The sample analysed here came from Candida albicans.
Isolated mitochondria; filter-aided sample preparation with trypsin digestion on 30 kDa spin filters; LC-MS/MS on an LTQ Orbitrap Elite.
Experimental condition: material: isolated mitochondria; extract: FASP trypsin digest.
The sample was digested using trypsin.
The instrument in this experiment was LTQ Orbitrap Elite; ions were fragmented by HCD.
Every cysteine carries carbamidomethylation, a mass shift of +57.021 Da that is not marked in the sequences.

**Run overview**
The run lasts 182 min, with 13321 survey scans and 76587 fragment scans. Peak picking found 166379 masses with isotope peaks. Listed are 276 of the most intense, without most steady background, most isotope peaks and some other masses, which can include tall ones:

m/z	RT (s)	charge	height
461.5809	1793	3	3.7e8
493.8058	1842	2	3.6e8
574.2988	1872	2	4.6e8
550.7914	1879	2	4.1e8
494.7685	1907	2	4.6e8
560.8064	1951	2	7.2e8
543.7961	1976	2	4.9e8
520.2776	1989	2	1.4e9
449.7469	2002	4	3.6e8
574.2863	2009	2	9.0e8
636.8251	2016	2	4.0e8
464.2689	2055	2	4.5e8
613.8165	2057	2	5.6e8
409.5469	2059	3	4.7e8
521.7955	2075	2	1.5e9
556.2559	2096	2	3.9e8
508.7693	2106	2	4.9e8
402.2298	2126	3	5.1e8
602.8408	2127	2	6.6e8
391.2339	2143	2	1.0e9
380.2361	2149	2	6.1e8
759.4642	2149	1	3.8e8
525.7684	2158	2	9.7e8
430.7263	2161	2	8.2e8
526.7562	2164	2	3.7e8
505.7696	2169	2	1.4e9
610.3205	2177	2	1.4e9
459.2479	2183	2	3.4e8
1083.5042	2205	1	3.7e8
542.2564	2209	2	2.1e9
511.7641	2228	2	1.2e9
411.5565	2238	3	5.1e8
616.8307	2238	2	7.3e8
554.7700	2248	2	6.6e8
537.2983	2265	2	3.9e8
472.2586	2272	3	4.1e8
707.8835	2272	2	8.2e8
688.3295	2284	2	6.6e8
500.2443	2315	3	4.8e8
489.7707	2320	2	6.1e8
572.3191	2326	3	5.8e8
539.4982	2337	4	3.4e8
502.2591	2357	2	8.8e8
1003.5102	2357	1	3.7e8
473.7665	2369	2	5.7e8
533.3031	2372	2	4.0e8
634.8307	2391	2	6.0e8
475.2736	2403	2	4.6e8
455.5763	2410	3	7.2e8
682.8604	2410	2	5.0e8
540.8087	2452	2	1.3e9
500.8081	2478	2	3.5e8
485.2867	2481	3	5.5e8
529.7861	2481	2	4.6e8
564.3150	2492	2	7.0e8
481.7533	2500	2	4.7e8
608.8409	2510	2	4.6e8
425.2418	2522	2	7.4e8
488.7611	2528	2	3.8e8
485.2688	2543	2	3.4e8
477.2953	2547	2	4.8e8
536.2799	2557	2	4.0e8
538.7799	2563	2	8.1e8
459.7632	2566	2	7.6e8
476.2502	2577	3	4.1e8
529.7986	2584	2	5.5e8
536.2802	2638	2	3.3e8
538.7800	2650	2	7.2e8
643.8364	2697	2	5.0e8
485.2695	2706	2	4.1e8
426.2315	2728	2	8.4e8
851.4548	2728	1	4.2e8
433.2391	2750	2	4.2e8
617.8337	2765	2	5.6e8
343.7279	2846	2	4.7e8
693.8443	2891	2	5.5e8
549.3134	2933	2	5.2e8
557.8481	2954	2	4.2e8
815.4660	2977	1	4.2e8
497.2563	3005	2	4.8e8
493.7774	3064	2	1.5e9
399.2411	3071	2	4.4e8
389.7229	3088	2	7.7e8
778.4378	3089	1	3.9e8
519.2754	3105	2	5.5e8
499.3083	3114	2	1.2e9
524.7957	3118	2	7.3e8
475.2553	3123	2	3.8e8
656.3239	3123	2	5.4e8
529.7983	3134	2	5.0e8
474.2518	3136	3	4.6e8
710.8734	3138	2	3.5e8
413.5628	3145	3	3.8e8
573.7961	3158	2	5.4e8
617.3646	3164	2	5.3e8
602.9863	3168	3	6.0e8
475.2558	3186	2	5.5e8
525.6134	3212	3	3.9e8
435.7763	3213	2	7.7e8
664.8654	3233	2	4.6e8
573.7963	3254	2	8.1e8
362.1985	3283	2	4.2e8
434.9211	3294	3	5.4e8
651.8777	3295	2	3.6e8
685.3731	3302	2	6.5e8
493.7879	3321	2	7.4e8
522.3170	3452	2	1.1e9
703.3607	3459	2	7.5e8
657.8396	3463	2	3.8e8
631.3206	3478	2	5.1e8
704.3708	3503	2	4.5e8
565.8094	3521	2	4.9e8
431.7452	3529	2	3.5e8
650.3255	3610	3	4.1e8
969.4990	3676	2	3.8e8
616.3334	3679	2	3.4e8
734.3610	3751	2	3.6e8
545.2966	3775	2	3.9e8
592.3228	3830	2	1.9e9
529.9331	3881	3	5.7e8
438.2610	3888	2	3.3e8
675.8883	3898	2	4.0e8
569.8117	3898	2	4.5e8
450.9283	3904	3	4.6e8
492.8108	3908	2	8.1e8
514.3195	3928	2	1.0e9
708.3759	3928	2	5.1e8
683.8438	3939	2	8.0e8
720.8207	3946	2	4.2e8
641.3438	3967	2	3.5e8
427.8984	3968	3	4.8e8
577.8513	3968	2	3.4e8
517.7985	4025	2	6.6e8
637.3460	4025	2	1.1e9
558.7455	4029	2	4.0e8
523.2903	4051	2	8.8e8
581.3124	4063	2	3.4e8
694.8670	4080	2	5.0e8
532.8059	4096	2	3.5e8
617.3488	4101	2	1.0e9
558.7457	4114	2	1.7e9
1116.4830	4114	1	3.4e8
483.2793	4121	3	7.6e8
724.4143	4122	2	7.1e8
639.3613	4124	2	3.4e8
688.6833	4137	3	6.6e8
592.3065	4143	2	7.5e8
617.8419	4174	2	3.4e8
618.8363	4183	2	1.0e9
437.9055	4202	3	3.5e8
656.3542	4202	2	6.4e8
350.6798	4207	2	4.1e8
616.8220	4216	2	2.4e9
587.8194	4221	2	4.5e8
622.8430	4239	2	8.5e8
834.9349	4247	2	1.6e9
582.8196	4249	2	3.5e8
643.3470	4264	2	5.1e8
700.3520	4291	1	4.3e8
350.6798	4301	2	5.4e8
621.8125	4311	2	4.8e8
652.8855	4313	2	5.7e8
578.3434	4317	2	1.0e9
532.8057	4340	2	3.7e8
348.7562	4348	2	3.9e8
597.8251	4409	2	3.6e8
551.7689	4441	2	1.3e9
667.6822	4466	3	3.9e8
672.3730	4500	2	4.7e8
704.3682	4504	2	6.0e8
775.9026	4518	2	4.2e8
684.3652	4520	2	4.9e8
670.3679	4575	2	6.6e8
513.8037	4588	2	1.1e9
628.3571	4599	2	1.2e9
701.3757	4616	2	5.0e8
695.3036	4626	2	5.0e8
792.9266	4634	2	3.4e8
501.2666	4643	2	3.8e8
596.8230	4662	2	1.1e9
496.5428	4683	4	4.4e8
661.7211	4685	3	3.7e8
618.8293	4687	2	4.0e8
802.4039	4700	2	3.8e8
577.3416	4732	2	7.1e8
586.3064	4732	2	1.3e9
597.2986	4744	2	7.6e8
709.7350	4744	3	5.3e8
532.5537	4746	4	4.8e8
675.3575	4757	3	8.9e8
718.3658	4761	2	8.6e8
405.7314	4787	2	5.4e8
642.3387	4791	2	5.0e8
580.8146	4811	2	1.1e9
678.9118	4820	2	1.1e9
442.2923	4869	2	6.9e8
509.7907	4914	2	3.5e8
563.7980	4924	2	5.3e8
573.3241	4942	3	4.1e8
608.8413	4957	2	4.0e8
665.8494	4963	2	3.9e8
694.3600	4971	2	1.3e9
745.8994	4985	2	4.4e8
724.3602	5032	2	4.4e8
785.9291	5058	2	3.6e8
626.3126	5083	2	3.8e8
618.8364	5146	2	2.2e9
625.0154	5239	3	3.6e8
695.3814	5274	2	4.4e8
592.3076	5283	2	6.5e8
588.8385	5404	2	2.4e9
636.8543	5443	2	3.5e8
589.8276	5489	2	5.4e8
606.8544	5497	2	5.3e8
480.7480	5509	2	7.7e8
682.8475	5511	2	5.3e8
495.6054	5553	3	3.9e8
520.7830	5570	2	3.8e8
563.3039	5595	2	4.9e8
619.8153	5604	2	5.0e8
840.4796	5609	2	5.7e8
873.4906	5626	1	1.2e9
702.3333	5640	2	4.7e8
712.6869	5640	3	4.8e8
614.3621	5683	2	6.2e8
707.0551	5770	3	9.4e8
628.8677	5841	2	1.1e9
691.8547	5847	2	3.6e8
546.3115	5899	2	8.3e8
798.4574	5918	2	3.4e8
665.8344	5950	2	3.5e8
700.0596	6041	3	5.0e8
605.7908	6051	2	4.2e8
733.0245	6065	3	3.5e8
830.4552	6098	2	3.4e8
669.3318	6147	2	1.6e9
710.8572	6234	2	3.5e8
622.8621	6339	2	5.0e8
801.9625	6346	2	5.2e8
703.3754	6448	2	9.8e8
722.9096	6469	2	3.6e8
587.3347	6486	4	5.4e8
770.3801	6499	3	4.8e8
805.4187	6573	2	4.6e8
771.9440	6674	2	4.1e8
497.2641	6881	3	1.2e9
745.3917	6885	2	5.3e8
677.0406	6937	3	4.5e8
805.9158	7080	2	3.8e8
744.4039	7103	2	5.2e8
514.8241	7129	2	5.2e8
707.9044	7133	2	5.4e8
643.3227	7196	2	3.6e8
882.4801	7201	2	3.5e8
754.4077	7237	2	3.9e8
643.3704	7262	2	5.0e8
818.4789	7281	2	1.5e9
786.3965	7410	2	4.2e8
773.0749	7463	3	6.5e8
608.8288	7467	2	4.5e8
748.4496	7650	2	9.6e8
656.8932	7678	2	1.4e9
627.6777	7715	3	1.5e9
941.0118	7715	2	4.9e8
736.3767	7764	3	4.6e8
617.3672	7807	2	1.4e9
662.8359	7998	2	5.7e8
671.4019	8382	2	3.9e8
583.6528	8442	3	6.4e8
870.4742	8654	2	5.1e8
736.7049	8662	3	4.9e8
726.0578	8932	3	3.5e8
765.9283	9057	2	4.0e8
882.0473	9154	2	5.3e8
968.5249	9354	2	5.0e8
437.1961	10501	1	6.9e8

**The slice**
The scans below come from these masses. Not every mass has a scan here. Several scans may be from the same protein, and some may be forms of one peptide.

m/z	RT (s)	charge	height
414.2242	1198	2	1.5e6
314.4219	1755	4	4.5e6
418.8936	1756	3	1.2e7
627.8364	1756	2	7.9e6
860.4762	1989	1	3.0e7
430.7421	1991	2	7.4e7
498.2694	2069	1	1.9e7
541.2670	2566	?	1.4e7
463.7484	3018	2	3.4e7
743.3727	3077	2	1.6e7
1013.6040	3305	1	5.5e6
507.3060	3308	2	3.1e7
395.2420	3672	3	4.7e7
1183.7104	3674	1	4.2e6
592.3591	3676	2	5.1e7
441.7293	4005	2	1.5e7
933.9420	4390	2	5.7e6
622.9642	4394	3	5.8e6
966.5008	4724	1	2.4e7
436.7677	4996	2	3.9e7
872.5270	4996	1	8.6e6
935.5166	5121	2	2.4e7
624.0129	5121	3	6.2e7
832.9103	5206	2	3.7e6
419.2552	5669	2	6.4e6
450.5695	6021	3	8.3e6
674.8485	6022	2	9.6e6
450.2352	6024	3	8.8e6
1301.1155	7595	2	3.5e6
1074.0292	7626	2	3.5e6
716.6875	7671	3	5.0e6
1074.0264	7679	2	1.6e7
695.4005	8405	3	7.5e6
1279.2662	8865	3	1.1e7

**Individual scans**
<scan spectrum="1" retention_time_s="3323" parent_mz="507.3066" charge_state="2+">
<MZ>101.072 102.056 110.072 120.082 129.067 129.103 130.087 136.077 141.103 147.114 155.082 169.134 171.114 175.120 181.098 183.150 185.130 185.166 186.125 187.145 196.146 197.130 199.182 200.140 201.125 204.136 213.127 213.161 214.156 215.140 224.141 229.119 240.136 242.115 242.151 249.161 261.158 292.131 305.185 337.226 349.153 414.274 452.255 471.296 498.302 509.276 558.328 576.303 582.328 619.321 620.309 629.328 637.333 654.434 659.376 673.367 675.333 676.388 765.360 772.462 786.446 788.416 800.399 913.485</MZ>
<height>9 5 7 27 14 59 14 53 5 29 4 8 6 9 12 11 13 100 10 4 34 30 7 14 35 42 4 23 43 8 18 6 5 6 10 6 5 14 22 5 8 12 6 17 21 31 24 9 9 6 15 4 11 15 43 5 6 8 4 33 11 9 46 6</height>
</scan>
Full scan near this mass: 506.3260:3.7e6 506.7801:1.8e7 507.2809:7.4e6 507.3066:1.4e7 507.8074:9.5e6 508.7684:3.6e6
Interpretation: QIITSGPLGK
Confidence: 0.99
From: Large ribosomal subunit protein uL3m (FOB64_000830, A0A8H6C595)
Interpreted peaks:
147.114,y1 +K
204.136,y2 +G
414.274,y4 +PL
471.296,y5 +G
558.328,y6 +S
659.376,y7 +T
772.462,y8 +I
242.151,b2 +QI
129.103,y1-H2O
130.087,y1-NH3
186.125,y2-H2O
224.141,b2-H2O
337.226,b3-H2O
582.328,b6-H2O
101.072,a1
214.156,a2
498.302,p-H2O²⁺
242.115,internal SGP

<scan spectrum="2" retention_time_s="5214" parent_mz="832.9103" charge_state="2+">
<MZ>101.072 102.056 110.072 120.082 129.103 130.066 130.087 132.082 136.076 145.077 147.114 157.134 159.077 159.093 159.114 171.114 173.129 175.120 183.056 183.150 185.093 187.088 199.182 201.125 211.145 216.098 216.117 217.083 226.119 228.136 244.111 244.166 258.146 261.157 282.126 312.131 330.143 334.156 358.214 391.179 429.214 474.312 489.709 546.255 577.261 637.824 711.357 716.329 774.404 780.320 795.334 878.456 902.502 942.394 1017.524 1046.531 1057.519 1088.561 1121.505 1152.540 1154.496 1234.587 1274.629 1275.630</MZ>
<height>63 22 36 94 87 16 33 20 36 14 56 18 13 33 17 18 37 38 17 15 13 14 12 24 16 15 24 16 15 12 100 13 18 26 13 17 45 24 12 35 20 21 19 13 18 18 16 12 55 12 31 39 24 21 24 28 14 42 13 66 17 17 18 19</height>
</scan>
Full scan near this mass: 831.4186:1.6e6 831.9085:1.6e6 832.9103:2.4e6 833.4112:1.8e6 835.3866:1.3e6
Interpretation: GWFWADKPSQDTVK
Confidence: 0.99
From: Holocytochrome c-type synthase (CYC3, A0A1D8PN32)
Interpreted peaks:
147.114,y1 +K
774.404,y7
902.502,y8 +K
1017.524,y9 +D
1088.561,y10 +A
1274.629,y11 +W
637.824,y11²⁺
711.357,y12²⁺ +F
244.111,b2 +GW
391.179,b3 +F
577.261,b4 +W
129.103,y1-H2O
130.087,y1-NH3
216.117,a2
101.072,Q immonium
120.082,F immonium
159.093,W immonium
1275.630,y11 M+1

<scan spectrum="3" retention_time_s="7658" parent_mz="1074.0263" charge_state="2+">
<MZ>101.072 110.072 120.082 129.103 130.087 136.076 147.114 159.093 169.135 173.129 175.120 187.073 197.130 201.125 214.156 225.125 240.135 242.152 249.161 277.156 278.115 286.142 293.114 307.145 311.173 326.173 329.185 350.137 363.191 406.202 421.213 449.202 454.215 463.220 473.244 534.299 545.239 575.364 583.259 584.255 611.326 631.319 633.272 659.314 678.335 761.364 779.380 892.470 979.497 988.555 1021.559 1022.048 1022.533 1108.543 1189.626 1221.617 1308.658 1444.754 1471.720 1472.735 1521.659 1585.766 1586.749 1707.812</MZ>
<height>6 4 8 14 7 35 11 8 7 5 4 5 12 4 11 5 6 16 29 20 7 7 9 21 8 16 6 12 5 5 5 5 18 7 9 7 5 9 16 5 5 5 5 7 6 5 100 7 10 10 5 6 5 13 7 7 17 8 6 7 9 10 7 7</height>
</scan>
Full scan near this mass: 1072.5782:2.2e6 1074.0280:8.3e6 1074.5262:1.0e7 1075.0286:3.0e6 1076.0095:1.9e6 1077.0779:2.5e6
Interpretation: LYEGVNYSIESIPVEFCK
Confidence: 0.99
From: Large ribosomal subunit protein uL3m (FOB64_000830, A0A8H6C595)
Interpreted peaks:
147.114,y1 +K
307.145,y2 +C
454.215,y3 +F
583.259,y4 +E
779.380,y6 +PV
892.470,y7 +I
979.497,y8 +S
1108.543,y9 +E
1221.617,y10 +I
1308.658,y11 +S
1471.720,y12 +Y
1585.766,y13 +N
277.156,b2 +LY
406.202,b3 +E
463.220,b4 +G
129.103,y1-H2O
130.087,y1-NH3
761.364,y6-H2O
659.314,b6-NH3
249.161,a2
169.135,internal PV-CO
173.129,internal SI-CO
187.073,internal EG
197.130,internal PV
201.125,internal SI
278.115,internal NY
286.142,internal EGV
293.114,internal YE
326.173,internal PVE
350.137,internal YEG
449.202,internal YEGV
473.244,internal PVEF
633.272,internal PVEFC
120.082,F immonium
136.076,Y immonium
1472.735,y12 M+1

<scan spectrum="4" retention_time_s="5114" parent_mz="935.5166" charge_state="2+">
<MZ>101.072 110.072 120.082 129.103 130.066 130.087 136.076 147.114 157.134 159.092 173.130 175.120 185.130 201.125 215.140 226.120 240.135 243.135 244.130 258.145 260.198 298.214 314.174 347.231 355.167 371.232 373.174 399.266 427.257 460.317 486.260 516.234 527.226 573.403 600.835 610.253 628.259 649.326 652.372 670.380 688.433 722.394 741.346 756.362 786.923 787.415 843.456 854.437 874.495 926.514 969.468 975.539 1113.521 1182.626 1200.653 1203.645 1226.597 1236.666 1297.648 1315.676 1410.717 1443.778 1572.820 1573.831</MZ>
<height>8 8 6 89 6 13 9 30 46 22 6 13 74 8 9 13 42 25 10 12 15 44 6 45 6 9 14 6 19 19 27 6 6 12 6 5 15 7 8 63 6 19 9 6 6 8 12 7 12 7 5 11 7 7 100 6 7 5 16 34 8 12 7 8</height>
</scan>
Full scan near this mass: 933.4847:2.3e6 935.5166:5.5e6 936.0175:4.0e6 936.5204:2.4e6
Interpretation: AILEKDPQTGEDIISLK
Confidence: 0.99
From: Large ribosomal subunit protein uL3m (FOB64_000830, A0A8H6C595)
Interpreted peaks:
147.114,y1 +K
260.198,y2 +L
347.231,y3 +S
460.317,y4 +I
573.403,y5 +I
688.433,y6 +D
874.495,y8 +GE
975.539,y9 +T
1200.653,y11 +PQ
600.835,y11²⁺
1315.676,y12 +D
1443.778,y13 +K
722.394,y13²⁺
1572.820,y14 +E
786.923,y14²⁺
843.456,y15²⁺ +L
185.130,b2 +AI
298.214,b3 +L
427.257,b4 +E
670.380,b6 +KD
1297.648,b12
649.326,b12²⁺
1410.717,b13 +I
129.103,y1-H2O
130.087,y1-NH3
652.372,b6-H2O
157.134,a2
926.514,p-H2O²⁺
173.130,internal IS-CO
201.125,internal IS
215.140,internal LE-CO
226.120,internal PQ
240.135,internal EK-H2O
243.135,internal LE
244.130,internal KD
258.145,internal EK
371.232,internal LEK
373.174,internal EKD
486.260,internal LEKD
628.259,internal PQTGED
101.072,Q immonium
1573.831,y14 M+1

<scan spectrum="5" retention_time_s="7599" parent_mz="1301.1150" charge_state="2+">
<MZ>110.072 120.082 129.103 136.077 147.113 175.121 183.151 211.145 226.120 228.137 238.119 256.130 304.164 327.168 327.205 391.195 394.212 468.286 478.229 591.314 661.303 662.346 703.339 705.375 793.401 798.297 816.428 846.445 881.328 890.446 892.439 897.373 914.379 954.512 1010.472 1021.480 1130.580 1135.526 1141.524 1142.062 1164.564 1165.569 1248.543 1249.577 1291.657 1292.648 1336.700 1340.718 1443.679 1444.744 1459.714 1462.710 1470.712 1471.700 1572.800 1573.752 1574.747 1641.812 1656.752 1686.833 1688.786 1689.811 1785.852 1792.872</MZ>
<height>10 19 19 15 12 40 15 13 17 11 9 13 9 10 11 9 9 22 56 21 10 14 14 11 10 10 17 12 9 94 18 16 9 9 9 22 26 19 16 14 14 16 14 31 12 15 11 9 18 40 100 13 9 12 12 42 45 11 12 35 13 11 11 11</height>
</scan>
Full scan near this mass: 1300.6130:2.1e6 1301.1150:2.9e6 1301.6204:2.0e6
Interpretation: LNNDNDEVLNPLNNMPMAISSER with an M+1 precursor
Confidence: 0.99
From: Holocytochrome c-type synthase (CYC3, A0A1D8PN32)
Interpreted peaks:
175.121,y1 +R
304.164,y2 +E
391.195,y3 +S
478.229,y4 +S
591.314,y5 +I
662.346,y6 +A
793.401,y7 +M
890.446,y8 +P
1021.480,y9 +M
1135.526,y10 +N
1249.577,y11 +N
1459.714,y13 +PL
1573.752,y14 +N
1686.833,y15 +L
228.137,b2 +LN
914.379,b8
1141.524,b10 +LN
798.297,b7-NH3
897.373,b8-NH3
183.151,internal PL-CO
211.145,internal PL
327.205,internal VLN
1574.747,y14 M+1

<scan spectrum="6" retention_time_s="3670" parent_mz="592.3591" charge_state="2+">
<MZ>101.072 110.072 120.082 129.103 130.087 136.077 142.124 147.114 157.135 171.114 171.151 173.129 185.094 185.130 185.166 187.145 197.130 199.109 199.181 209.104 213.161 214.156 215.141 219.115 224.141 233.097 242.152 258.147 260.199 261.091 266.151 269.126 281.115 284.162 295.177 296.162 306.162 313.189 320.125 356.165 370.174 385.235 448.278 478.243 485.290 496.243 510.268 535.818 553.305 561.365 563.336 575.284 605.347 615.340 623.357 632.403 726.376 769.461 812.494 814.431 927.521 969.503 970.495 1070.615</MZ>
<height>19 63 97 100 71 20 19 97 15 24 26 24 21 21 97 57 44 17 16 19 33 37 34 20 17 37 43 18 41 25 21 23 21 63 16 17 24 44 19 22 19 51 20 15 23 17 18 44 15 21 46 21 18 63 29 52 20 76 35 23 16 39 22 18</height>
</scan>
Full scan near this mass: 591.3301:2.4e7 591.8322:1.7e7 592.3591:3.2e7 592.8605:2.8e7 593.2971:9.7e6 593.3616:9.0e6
Interpretation: ITSIHAITSLK
Confidence: 0.99
From: Large ribosomal subunit protein uL3m (FOB64_000830, A0A8H6C595)
Interpreted peaks:
147.114,y1 +K
260.199,y2 +L
448.278,y4 +TS
561.365,y5 +I
632.403,y6 +A
769.461,y7 +H
385.235,y7²⁺
485.290,y9²⁺ +SI
535.818,y10²⁺ +T
215.141,b2 +IT
623.357,b6
129.103,y1-H2O
130.087,y1-NH3
197.130,b2-H2O
284.162,b3-H2O
605.347,b6-H2O
187.145,a2
110.072,H immonium

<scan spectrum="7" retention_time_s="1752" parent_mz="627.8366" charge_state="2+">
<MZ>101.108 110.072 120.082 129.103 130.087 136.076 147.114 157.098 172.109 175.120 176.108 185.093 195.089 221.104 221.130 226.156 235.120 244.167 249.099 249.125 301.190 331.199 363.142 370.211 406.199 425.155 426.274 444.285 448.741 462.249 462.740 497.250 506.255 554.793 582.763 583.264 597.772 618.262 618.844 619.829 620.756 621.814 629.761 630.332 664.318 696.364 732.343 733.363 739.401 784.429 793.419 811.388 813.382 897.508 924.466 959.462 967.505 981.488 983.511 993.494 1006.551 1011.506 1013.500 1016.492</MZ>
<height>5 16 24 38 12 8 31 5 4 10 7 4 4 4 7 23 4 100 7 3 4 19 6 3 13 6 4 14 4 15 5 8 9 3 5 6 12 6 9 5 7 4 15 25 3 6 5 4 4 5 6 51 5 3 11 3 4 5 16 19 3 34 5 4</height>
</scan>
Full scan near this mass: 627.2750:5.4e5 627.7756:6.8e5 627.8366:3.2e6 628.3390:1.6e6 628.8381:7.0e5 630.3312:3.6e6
Interpretation: FTGRPHDLSPK
Confidence: 0.99
From: Holocytochrome c-type synthase (CYC3, A0A1D8PN32)
Interpreted peaks:
147.114,y1 +K
244.167,y2 +P
331.199,y3 +S
444.285,y4 +L
793.419,y7 +PHD
1006.551,y9 +GR
249.125,b2 +FT
462.249,b4 +GR
696.364,b6 +PH
811.388,b7 +D
406.199,b7²⁺
924.466,b8 +L
462.740,b8²⁺
1011.506,b9 +S
506.255,b9²⁺
129.103,y1-H2O
130.087,y1-NH3
226.156,y2-H2O
426.274,y4-H2O
993.494,b9-H2O
497.250,b9-H2O²⁺
221.130,a2
983.511,a9
157.098,internal SP-CO
185.093,internal SP
235.120,internal PH
101.108,K immonium
110.072,H immonium
120.082,F immonium

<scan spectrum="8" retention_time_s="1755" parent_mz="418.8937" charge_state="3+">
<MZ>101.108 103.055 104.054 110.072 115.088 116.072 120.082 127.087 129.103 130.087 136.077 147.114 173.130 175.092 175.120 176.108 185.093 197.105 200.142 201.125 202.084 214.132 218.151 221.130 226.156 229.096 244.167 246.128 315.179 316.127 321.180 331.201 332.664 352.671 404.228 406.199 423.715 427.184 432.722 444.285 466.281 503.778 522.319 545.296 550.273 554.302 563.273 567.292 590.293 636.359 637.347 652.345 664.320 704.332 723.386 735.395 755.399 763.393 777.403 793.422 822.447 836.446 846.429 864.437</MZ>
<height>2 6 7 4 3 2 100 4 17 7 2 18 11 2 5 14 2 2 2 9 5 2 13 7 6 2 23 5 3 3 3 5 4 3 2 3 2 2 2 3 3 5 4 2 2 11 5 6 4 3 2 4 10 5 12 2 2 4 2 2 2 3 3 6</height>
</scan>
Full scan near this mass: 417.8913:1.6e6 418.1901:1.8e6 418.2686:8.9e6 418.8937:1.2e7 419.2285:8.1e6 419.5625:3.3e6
Same neutral mass as scan 7, in a different charge state and at about the same time. The peaks in common include scan 7's b7²⁺, y1, y2, y3, y4 and y7.
Interpretation: FTGRPHDLSPK
Confidence: 0.99
From: Holocytochrome c-type synthase (CYC3, A0A1D8PN32)
Interpreted peaks:
147.114,y1 +K
244.167,y2 +P
331.201,y3 +S
444.285,y4 +L
793.422,y7 +PHD
503.778,y9²⁺ +GR
554.302,y10²⁺ +T
406.199,b7²⁺
129.103,y1-H2O
130.087,y1-NH3
226.156,y2-H2O
214.132,y4-NH3²⁺
545.296,y10-H2O²⁺
221.130,a2
173.130,internal LS-CO
185.093,internal SP
201.125,internal LS
315.179,internal TGR
101.108,K immonium
110.072,H immonium
120.082,F immonium

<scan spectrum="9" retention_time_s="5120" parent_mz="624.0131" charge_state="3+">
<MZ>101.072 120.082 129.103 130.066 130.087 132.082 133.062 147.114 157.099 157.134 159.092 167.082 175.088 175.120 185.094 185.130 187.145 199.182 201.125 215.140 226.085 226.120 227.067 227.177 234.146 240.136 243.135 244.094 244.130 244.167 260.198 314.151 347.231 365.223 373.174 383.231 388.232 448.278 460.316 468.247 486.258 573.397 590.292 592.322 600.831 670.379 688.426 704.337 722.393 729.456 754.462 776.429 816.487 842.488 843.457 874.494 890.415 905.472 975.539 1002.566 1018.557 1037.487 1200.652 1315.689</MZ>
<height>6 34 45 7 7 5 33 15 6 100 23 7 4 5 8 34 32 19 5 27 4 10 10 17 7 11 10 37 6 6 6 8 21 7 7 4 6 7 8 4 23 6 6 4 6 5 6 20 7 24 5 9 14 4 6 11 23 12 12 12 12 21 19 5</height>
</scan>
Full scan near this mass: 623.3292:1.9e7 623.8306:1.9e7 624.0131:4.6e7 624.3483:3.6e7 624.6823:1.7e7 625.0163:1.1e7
The same neutral mass as scan 4, in a different charge state and at about the same time. Shared peaks include that scan's y6, y8, y9, y11, y11²⁺, y12, y13²⁺ and y15²⁺.
Interpretation: AILEKDPQTGEDIISLK
Confidence: 0.99
From: Large ribosomal subunit protein uL3m (FOB64_000830, A0A8H6C595)
Interpreted peaks:
147.114,y1 +K
260.198,y2 +L
347.231,y3 +S
460.316,y4 +I
573.397,y5 +I
688.426,y6 +D
874.494,y8 +GE
975.539,y9 +T
1200.652,y11 +PQ
600.831,y11²⁺
1315.689,y12 +D
722.393,y13²⁺ +K
843.457,y15²⁺ +LE
185.130,b2 +AI
670.379,b6
129.103,y1-H2O
130.087,y1-NH3
592.322,y11-NH3²⁺
157.134,a2
373.174,internal EKD
486.258,internal LEKD
101.072,Q immonium
Probably co-isolated: DQWSPALTISK (2+, m/z 623.33): y2 234.146, b2 244.094, y4 448.278, y7 729.456, y8 816.487, y9 1002.566

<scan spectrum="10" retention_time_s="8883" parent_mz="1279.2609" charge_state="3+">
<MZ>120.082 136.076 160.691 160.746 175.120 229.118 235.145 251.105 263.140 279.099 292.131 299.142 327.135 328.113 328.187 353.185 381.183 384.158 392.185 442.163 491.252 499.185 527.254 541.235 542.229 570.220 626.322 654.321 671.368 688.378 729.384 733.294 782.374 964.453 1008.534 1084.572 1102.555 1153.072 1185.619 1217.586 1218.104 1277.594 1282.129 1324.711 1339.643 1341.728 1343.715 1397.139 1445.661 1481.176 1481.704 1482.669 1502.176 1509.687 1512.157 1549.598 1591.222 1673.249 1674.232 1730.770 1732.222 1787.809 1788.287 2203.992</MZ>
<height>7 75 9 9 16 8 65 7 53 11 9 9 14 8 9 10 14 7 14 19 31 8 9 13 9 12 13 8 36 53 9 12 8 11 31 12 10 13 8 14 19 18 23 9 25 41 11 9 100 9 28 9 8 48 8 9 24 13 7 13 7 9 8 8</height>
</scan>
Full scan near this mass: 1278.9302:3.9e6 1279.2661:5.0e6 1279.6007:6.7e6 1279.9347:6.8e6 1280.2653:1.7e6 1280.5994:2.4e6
Interpretation: YVIDYYGAPDDEETGMPAFMLDTRPALDNLTNAR with an M+1 precursor
Confidence: 0.99
From: Holocytochrome c-type synthase (CYC3, A0A1D8PN32)
Interpreted peaks:
175.120,y1 +R
688.378,y6
1084.572,y10
1341.728,y12 +TR
671.368,y12²⁺
1008.534,y18²⁺
1102.555,y20²⁺ +GM
1153.072,y21²⁺ +T
1217.586,y22²⁺ +E
1282.129,y23²⁺ +E
1339.643,y24²⁺ +D
1397.139,y25²⁺ +D
1445.661,y26²⁺ +P
1481.176,y27²⁺ +A
1509.687,y28²⁺ +G
1591.222,y29²⁺ +Y
263.140,b2 +YV
491.252,b4 +ID
654.321,b5 +Y
1324.711,y12-NH3
235.145,a2
626.322,a5
229.118,internal ID
251.105,internal DY-CO
279.099,internal DY
292.131,internal YGA
299.142,internal YY-CO
327.135,internal YY
328.113,internal PDD
328.187,internal VID
384.158,internal YYG
392.185,internal IDY
442.163,internal DYY
499.185,internal DYYG
120.082,F immonium
136.076,Y immonium

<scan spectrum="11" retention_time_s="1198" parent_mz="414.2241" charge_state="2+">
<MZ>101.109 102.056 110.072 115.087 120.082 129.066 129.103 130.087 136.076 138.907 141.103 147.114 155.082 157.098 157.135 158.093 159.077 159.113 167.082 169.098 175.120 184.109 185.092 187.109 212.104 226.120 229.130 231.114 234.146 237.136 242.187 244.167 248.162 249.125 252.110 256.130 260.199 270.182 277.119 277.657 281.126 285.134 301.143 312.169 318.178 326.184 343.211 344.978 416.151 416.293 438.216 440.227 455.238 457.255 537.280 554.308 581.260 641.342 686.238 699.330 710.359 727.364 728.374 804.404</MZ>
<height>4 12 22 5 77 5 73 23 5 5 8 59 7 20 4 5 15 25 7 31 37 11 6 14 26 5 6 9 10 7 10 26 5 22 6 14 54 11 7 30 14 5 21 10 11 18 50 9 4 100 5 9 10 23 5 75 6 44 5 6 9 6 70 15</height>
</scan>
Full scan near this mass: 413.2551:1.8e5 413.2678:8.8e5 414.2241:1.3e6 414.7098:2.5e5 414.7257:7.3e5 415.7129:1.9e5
Interpretation: VSSPNPAR
Confidence: 0.99
From: Large ribosomal subunit protein uL3m (FOB64_000830, A0A8H6C595)
Interpreted peaks:
175.120,y1 +R
343.211,y3 +PA
457.255,y4 +N
229.130,y4²⁺
554.308,y5 +P
277.657,y5²⁺
641.342,y6 +S
728.374,y7 +S
187.109,b2 +VS
158.093,y1-NH3
326.184,y3-NH3
440.227,y4-NH3
537.280,y5-NH3
312.169,y6-H2O²⁺
710.359,y7-H2O
169.098,b2-H2O
256.130,b3-H2O
159.113,a2

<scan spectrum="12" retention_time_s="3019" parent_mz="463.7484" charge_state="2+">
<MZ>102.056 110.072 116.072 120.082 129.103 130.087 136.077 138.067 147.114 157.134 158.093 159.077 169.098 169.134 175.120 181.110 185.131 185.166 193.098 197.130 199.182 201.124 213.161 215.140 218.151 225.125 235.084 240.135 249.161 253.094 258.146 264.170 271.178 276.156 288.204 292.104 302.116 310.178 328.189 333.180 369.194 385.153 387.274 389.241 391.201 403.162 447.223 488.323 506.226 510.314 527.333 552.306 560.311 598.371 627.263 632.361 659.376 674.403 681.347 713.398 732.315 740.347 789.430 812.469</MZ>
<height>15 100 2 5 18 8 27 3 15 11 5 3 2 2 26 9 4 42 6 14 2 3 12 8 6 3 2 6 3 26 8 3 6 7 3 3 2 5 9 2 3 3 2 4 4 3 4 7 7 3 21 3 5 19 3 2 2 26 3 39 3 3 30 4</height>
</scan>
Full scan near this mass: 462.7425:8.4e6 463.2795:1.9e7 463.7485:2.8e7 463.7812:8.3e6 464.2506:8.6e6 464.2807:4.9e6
Interpretation: HDWTVLR
Confidence: 0.99
From: Holocytochrome c-type synthase (CYC3, A0A1D8PN32)
Interpreted peaks:
175.120,y1 +R
288.204,y2 +L
387.274,y3 +V
488.323,y4 +T
674.403,y5 +W
789.430,y6 +D
253.094,b2 +HD
158.093,y1-NH3
271.178,y2-NH3
235.084,b2-H2O
385.153,internal DWT-H2O
403.162,internal DWT
110.072,H immonium
Probably co-isolated: LVDAPAAIR (2+, m/z 463.28): b2 213.161, b3 328.189, y5 527.333, y6 598.371, y7 713.398, y8 812.469

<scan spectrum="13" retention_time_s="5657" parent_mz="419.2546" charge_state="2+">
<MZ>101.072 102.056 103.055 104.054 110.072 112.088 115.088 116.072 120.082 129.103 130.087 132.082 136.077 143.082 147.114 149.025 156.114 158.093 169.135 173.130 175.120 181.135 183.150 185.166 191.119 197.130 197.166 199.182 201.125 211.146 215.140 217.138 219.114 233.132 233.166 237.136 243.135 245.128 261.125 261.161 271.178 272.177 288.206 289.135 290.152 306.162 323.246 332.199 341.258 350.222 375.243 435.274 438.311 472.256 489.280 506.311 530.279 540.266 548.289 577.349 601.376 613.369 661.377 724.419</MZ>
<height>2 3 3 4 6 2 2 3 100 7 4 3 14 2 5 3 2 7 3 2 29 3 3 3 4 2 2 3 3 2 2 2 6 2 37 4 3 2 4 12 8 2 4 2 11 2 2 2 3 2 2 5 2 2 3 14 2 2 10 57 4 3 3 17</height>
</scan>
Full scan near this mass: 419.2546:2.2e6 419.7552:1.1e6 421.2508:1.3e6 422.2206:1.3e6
Interpretation: LFAAFIR
Confidence: 0.99
From: Large ribosomal subunit protein uL3m (FOB64_000830, A0A8H6C595)
Interpreted peaks:
175.120,y1 +R
288.206,y2 +I
435.274,y3 +F
506.311,y4 +A
577.349,y5 +A
724.419,y6 +F
261.161,b2 +LF
332.199,b3 +A
158.093,y1-NH3
271.178,y2-NH3
489.280,y4-NH3
233.166,a2
115.088,internal AA-CO
143.082,internal AA
191.119,internal FA-CO
219.114,internal FA
290.152,internal FAA
112.088,R-NH3 immonium
120.082,F immonium

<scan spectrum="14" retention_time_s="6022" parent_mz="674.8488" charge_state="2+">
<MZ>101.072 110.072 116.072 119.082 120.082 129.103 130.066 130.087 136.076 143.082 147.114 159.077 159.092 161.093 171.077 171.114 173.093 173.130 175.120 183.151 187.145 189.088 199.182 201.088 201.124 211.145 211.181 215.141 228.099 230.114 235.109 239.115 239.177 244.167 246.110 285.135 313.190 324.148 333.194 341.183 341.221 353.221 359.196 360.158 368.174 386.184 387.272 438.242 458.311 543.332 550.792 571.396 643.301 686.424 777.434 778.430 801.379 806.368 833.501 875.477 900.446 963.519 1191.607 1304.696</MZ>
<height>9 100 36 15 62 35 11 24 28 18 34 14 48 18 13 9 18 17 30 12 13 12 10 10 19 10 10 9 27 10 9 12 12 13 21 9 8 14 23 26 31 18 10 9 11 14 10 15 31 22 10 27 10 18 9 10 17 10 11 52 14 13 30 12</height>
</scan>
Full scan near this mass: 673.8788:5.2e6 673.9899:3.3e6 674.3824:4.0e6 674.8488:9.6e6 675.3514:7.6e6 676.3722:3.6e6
Interpretation: FTHWAYPLWK
Confidence: 0.99
From: Holocytochrome c-type synthase (CYC3, A0A1D8PN32)
Interpreted peaks:
147.114,y1 +K
333.194,y2 +W
543.332,y4 +PL
777.434,y6 +AY
963.519,y7 +W
550.792,y8²⁺ +H
386.184,b3 +FTH
643.301,b5 +WA
806.368,b6 +Y
129.103,y1-H2O
130.087,y1-NH3
368.174,b3-H2O
110.072,H immonium
120.082,F immonium
136.076,Y immonium
159.092,W immonium

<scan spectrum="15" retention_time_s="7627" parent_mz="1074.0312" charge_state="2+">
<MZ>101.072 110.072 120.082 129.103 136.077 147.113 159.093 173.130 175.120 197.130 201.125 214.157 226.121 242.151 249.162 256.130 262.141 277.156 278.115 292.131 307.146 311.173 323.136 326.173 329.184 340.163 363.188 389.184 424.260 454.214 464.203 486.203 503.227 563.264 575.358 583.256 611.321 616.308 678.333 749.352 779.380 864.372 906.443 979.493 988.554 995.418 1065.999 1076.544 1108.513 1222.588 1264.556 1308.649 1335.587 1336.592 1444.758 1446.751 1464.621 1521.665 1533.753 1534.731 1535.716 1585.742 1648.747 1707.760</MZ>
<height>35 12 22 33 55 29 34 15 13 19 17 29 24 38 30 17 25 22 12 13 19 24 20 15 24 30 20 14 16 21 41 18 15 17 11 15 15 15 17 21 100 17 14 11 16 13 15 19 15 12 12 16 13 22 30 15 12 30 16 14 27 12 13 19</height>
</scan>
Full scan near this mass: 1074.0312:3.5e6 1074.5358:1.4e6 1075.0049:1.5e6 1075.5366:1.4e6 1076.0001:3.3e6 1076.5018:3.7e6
Same precursor as scan 3. Recurring here: scan 3's y1, y2, y3, y4, y6, y8, y11 and y13.
Interpretation: LYEGVNYSIESIPVEFCK
Confidence: 0.99
From: Large ribosomal subunit protein uL3m (FOB64_000830, A0A8H6C595)
Interpreted peaks:
147.113,y1 +K
307.146,y2 +C
454.214,y3 +F
583.256,y4 +E
779.380,y6 +PV
979.493,y8 +SI
611.321,y10²⁺ +IE
1308.649,y11 +S
1585.742,y13 +NY
277.156,b2 +LY
129.103,y1-H2O
249.162,a2
326.173,internal PVE
120.082,F immonium
136.077,Y immonium

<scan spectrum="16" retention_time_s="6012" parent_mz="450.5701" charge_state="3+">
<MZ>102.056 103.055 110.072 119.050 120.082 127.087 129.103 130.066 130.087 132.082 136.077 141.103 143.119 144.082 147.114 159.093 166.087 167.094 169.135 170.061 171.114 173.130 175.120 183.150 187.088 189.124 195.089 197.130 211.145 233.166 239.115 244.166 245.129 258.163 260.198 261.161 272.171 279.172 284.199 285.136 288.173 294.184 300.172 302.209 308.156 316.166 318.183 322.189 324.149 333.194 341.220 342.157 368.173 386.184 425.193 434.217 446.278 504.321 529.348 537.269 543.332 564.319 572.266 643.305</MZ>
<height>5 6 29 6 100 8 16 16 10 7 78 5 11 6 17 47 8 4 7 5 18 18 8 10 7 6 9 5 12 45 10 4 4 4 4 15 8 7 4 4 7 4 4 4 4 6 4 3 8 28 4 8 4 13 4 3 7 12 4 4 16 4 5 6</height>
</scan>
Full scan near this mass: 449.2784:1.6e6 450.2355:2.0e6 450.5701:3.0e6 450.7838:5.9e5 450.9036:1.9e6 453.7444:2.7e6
Interpretation: FTHWAYPLWK with an M+1 precursor
Confidence: 0.99
From: Holocytochrome c-type synthase (CYC3, A0A1D8PN32)
Interpreted peaks:
147.114,y1 +K
333.194,y2 +W
446.278,y3 +L
543.332,y4 +P
272.171,y4²⁺
386.184,b3 +FTH
572.266,b4 +W
643.305,b5 +A
129.103,y1-H2O
130.087,y1-NH3
316.166,y2-NH3
368.173,b3-H2O
183.150,internal PL-CO
211.145,internal PL
239.115,internal TH
300.172,internal LW
324.149,internal HW
425.193,internal THW
110.072,H immonium
120.082,F immonium
136.077,Y immonium
159.093,W immonium

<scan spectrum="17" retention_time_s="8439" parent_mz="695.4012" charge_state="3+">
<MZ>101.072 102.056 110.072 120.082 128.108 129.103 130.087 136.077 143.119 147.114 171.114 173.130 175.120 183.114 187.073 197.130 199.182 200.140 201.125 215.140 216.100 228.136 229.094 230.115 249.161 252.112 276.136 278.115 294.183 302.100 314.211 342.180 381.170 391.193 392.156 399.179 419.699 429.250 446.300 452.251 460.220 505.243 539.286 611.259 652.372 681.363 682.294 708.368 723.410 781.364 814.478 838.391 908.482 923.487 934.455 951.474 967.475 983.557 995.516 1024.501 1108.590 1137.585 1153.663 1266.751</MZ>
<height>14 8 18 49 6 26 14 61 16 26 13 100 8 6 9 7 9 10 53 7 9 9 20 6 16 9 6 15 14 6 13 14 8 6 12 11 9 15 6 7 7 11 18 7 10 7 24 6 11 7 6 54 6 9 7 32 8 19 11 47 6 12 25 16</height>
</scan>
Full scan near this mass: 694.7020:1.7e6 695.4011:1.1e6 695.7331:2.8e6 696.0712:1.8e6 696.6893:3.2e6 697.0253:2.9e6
Interpretation: SILYNNIIGITEGHLSIVK
Confidence: 0.90
From: Large ribosomal subunit protein uL3m (FOB64_000830, A0A8H6C595)
Interpreted peaks:
147.114,y1 +K
446.300,y4 +SIV
983.557,y9
1153.663,y11 +GI
1266.751,y12 +I
201.125,b2 +SI
314.211,b3 +L
129.103,y1-H2O
130.087,y1-NH3
215.140,y4-NH3²⁺
183.114,b2-H2O
173.130,a2
342.180,internal NNI
392.156,internal YNN
505.243,internal LYNN
102.056,E immonium
110.072,H immonium
136.077,Y immonium

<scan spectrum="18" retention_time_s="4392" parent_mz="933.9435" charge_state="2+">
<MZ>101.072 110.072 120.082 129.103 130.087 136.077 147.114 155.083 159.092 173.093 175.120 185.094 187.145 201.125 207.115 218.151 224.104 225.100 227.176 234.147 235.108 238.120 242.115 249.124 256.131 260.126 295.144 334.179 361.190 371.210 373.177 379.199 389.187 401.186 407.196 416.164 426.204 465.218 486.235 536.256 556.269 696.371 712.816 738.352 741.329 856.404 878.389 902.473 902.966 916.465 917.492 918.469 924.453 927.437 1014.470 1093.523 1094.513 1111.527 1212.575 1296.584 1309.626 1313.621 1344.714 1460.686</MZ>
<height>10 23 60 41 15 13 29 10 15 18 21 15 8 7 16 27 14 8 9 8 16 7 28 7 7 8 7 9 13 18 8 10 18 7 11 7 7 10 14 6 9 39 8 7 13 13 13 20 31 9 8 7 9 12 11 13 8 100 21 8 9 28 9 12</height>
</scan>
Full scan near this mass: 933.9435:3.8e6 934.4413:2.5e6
Interpretation: ATSFFTTPSACPIDHSK
Confidence: 0.99
From: Holocytochrome c-type synthase (CYC3, A0A1D8PN32)
Interpreted peaks:
147.114,y1 +K
234.147,y2 +S
371.210,y3 +H
486.235,y4 +D
696.371,y6 +PI
856.404,y7 +C
927.437,y8 +A
1014.470,y9 +S
1111.527,y10 +P
556.269,y10²⁺
1212.575,y11 +T
1313.621,y12 +T
1460.686,y13 +F
173.093,b2 +AT
260.126,b3 +S
407.196,b4 +F
129.103,y1-H2O
130.087,y1-NH3
1093.523,y10-H2O
1296.584,y12-NH3
155.083,b2-H2O
242.115,b3-H2O
389.187,b4-H2O
536.256,b5-H2O
738.352,b7-H2O
379.199,a4
185.094,internal PS
207.115,internal SF-CO
225.100,internal HS
235.108,internal SF
238.120,internal PSA-H2O
249.124,internal FT
256.131,internal PSA
295.144,internal FF
416.164,internal PSAC
110.072,H immonium
120.082,F immonium

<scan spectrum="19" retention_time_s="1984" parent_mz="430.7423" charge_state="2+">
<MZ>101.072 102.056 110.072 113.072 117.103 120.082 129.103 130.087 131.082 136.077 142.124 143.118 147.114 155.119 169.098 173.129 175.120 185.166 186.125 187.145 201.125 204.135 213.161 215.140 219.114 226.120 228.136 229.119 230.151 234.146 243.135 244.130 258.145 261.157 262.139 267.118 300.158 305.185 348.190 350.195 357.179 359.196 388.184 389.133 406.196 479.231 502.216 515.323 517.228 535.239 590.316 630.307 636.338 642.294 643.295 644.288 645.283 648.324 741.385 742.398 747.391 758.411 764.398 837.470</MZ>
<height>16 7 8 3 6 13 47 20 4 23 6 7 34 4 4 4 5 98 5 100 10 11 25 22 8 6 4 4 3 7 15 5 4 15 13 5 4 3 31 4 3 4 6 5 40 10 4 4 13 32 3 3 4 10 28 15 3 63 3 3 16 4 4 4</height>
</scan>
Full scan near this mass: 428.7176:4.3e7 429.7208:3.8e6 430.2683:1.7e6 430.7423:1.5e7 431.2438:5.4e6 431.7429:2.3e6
Interpretation: LVIEGSDK
Confidence: 0.99
From: Large ribosomal subunit protein uL3m (FOB64_000830, A0A8H6C595)
Interpreted peaks:
147.114,y1 +K
262.139,y2 +D
406.196,y4 +GS
535.239,y5 +E
648.324,y6 +I
747.391,y7 +V
213.161,b2 +LV
129.103,y1-H2O
130.087,y1-NH3
244.130,y2-H2O
388.184,y4-H2O
517.228,y5-H2O
630.307,y6-H2O
185.166,a2
215.140,internal IE-CO
243.135,internal IE
300.158,internal IEG
389.133,internal EGSD
102.056,E immonium

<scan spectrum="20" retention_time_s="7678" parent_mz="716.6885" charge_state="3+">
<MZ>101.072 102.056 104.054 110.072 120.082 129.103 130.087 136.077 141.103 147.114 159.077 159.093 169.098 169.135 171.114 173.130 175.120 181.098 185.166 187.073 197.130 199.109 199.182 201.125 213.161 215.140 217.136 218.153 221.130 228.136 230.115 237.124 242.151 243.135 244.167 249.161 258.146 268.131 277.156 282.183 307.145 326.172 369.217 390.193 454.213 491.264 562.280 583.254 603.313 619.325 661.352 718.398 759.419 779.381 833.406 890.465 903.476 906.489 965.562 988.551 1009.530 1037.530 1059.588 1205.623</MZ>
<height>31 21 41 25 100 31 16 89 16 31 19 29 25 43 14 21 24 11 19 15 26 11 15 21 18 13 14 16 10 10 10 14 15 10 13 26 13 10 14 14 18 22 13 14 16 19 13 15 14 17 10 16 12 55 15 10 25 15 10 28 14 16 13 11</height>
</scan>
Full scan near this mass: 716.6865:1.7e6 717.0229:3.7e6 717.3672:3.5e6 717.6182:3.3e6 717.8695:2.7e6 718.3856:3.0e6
Interpretation: LYEGVNYSIESIPVEFCK with an M+1 precursor
Confidence: 0.90
From: Large ribosomal subunit protein uL3m (FOB64_000830, A0A8H6C595)
Interpreted peaks:
147.114,y1 +K
307.145,y2 +C
454.213,y3 +F
583.254,y4 +E
779.381,y6 +PV
390.193,y6²⁺
277.156,b2 +LY
129.103,y1-H2O
130.087,y1-NH3
249.161,a2
326.172,internal PVE
102.056,E immonium
120.082,F immonium
136.077,Y immonium

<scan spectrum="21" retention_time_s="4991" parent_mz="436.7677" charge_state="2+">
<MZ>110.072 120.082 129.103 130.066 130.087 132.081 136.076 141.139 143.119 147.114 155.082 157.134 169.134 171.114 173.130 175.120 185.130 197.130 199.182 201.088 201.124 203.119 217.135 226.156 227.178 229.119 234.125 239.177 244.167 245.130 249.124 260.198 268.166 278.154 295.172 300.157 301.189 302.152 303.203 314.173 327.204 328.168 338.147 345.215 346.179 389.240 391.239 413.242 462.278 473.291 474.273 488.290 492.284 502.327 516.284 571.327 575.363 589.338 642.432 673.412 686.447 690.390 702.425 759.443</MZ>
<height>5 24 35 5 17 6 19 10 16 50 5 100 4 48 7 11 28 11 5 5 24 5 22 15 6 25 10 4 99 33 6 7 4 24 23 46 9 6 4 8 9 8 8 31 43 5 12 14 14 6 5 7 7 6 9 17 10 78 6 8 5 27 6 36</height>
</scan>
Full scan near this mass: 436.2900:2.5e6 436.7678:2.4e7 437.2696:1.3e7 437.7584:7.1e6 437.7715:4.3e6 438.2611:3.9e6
Interpretation: IGLPFTPK
Confidence: 0.99
From: Large ribosomal subunit protein uL3m (FOB64_000830, A0A8H6C595)
Interpreted peaks:
147.114,y1 +K
244.167,y2 +P
345.215,y3 +T
492.284,y4 +F
589.338,y5 +P
295.172,y5²⁺
702.425,y6 +L
759.443,y7 +G
171.114,b2 +IG
129.103,y1-H2O
130.087,y1-NH3
226.156,y2-H2O
327.204,y3-H2O
474.273,y4-H2O
571.327,y5-H2O
143.119,a2
268.166,internal GLP
328.168,internal PFT-H2O
346.179,internal PFT
120.082,F immonium

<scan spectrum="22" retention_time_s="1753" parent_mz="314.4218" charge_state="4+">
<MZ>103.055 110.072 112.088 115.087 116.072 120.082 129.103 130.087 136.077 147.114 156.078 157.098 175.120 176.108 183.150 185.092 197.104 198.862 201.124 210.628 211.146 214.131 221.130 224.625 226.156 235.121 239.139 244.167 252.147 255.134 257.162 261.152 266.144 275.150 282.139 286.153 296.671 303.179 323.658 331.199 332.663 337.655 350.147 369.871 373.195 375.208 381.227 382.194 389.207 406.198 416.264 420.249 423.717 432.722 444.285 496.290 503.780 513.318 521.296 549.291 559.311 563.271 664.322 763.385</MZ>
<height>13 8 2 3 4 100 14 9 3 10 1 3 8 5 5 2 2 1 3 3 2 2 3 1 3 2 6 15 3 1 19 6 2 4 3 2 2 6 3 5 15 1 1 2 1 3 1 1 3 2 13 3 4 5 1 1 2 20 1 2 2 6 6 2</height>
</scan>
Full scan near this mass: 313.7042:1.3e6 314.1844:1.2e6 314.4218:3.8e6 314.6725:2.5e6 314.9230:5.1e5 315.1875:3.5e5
Same neutral mass as scan 7, at another charge and at about the same time. Shared peaks include that scan's b7²⁺, y1, y2, y3 and y4.
Interpretation: FTGRPHDLSPK
Confidence: 0.99
From: Holocytochrome c-type synthase (CYC3, A0A1D8PN32)
Interpreted peaks:
147.114,y1 +K
244.167,y2 +P
331.199,y3 +S
444.285,y4 +L
559.311,y5 +D
503.780,y9²⁺
369.871,y10³⁺ +T
406.198,b7²⁺
129.103,y1-H2O
130.087,y1-NH3
226.156,y2-H2O
157.098,y3-H2O²⁺
214.131,y4-NH3²⁺
221.130,a2
185.092,internal SP
201.124,internal LS
235.121,internal PH
350.147,internal PHD
110.072,H immonium
112.088,R-NH3 immonium
120.082,F immonium

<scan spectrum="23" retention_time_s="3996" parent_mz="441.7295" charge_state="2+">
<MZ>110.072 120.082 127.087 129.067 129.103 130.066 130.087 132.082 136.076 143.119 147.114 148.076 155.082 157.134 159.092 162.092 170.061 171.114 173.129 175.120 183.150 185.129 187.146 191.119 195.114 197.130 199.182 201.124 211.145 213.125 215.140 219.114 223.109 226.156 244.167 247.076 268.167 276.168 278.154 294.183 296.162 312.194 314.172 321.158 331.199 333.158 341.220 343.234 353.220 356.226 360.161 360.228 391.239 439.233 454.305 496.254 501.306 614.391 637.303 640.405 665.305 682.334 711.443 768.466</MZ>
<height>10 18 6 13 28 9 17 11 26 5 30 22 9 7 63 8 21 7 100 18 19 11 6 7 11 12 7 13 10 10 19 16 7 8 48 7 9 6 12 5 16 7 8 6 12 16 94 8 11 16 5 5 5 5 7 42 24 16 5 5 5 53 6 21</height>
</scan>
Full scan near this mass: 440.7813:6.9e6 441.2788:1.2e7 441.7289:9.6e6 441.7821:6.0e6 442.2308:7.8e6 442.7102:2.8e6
Interpretation: SLWGTYR
Confidence: 0.85
From: Large ribosomal subunit protein uL3m (FOB64_000830, A0A8H6C595)
Interpreted peaks:
175.120,y1 +R
439.233,y3 +TY
496.254,y4 +G
682.334,y5 +W
201.124,b2 +SL
321.158,y2-NH3
665.305,y5-NH3
333.158,y5-NH3²⁺
173.129,a2
136.076,Y immonium
159.092,W immonium

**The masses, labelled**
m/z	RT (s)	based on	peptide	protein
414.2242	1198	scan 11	VSSPNPAR	Large ribosomal subunit protein uL3m (A0A8H6C595)
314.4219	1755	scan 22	FTGRPHDLSPK	CYC3
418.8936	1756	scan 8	FTGRPHDLSPK	CYC3
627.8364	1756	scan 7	FTGRPHDLSPK	CYC3
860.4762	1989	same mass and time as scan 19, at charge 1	LVIEGSDK	Large ribosomal subunit protein uL3m (A0A8H6C595)
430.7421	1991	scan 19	LVIEGSDK	Large ribosomal subunit protein uL3m (A0A8H6C595)
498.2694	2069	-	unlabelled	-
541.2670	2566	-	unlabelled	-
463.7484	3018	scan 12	HDWTVLR	CYC3
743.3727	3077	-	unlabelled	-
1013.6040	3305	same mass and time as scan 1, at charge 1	QIITSGPLGK	Large ribosomal subunit protein uL3m (A0A8H6C595)
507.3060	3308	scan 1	QIITSGPLGK	Large ribosomal subunit protein uL3m (A0A8H6C595)
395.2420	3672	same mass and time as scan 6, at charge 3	ITSIHAITSLK	Large ribosomal subunit protein uL3m (A0A8H6C595)
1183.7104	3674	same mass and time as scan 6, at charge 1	ITSIHAITSLK	Large ribosomal subunit protein uL3m (A0A8H6C595)
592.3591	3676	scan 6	ITSIHAITSLK	Large ribosomal subunit protein uL3m (A0A8H6C595)
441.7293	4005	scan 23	SLWGTYR	Large ribosomal subunit protein uL3m (A0A8H6C595)
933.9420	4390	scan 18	ATSFFTTPSACPIDHSK	CYC3
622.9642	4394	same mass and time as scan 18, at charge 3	ATSFFTTPSACPIDHSK	CYC3
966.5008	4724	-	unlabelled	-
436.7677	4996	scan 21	IGLPFTPK	Large ribosomal subunit protein uL3m (A0A8H6C595)
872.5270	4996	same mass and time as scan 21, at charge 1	IGLPFTPK	Large ribosomal subunit protein uL3m (A0A8H6C595)
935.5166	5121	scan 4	AILEKDPQTGEDIISLK	Large ribosomal subunit protein uL3m (A0A8H6C595)
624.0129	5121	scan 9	AILEKDPQTGEDIISLK	Large ribosomal subunit protein uL3m (A0A8H6C595)
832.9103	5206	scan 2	GWFWADKPSQDTVK	CYC3
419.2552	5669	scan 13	LFAAFIR	Large ribosomal subunit protein uL3m (A0A8H6C595)
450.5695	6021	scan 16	FTHWAYPLWK with an M+1 precursor	CYC3
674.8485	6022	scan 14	FTHWAYPLWK	CYC3
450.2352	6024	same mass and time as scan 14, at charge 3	FTHWAYPLWK	CYC3
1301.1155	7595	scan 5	LNNDNDEVLNPLNNMPMAISSER with an M+1 precursor	CYC3
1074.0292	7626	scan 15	LYEGVNYSIESIPVEFCK	Large ribosomal subunit protein uL3m (A0A8H6C595)
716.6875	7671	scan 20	LYEGVNYSIESIPVEFCK with an M+1 precursor	Large ribosomal subunit protein uL3m (A0A8H6C595)
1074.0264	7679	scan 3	LYEGVNYSIESIPVEFCK	Large ribosomal subunit protein uL3m (A0A8H6C595)
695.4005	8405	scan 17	SILYNNIIGITEGHLSIVK	Large ribosomal subunit protein uL3m (A0A8H6C595)
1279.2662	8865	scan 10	YVIDYYGAPDDEETGMPAFMLDTRPALDNLTNAR with an M+1 precursor	CYC3

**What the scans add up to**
- Scans 1, 3, 4, 6, 9, 11, 13, 15, 17, 19, 20, 21 and 23: 10 peptides of Large ribosomal subunit protein uL3m (FOB64_000830, A0A8H6C595). These scans cover residues 36-53, 67-76, 113-138, 146-170, 179-194, 199-205 and 219-229 of its 480 residues.
- Scans 2, 5, 7, 8, 10, 12, 14, 16, 18 and 22: 7 peptides of Holocytochrome c-type synthase (CYC3, A0A1D8PN32). These scans cover residues 2-32, 44-66, 158-168, 192-198, 211-244 and 247-256 of its 264 residues.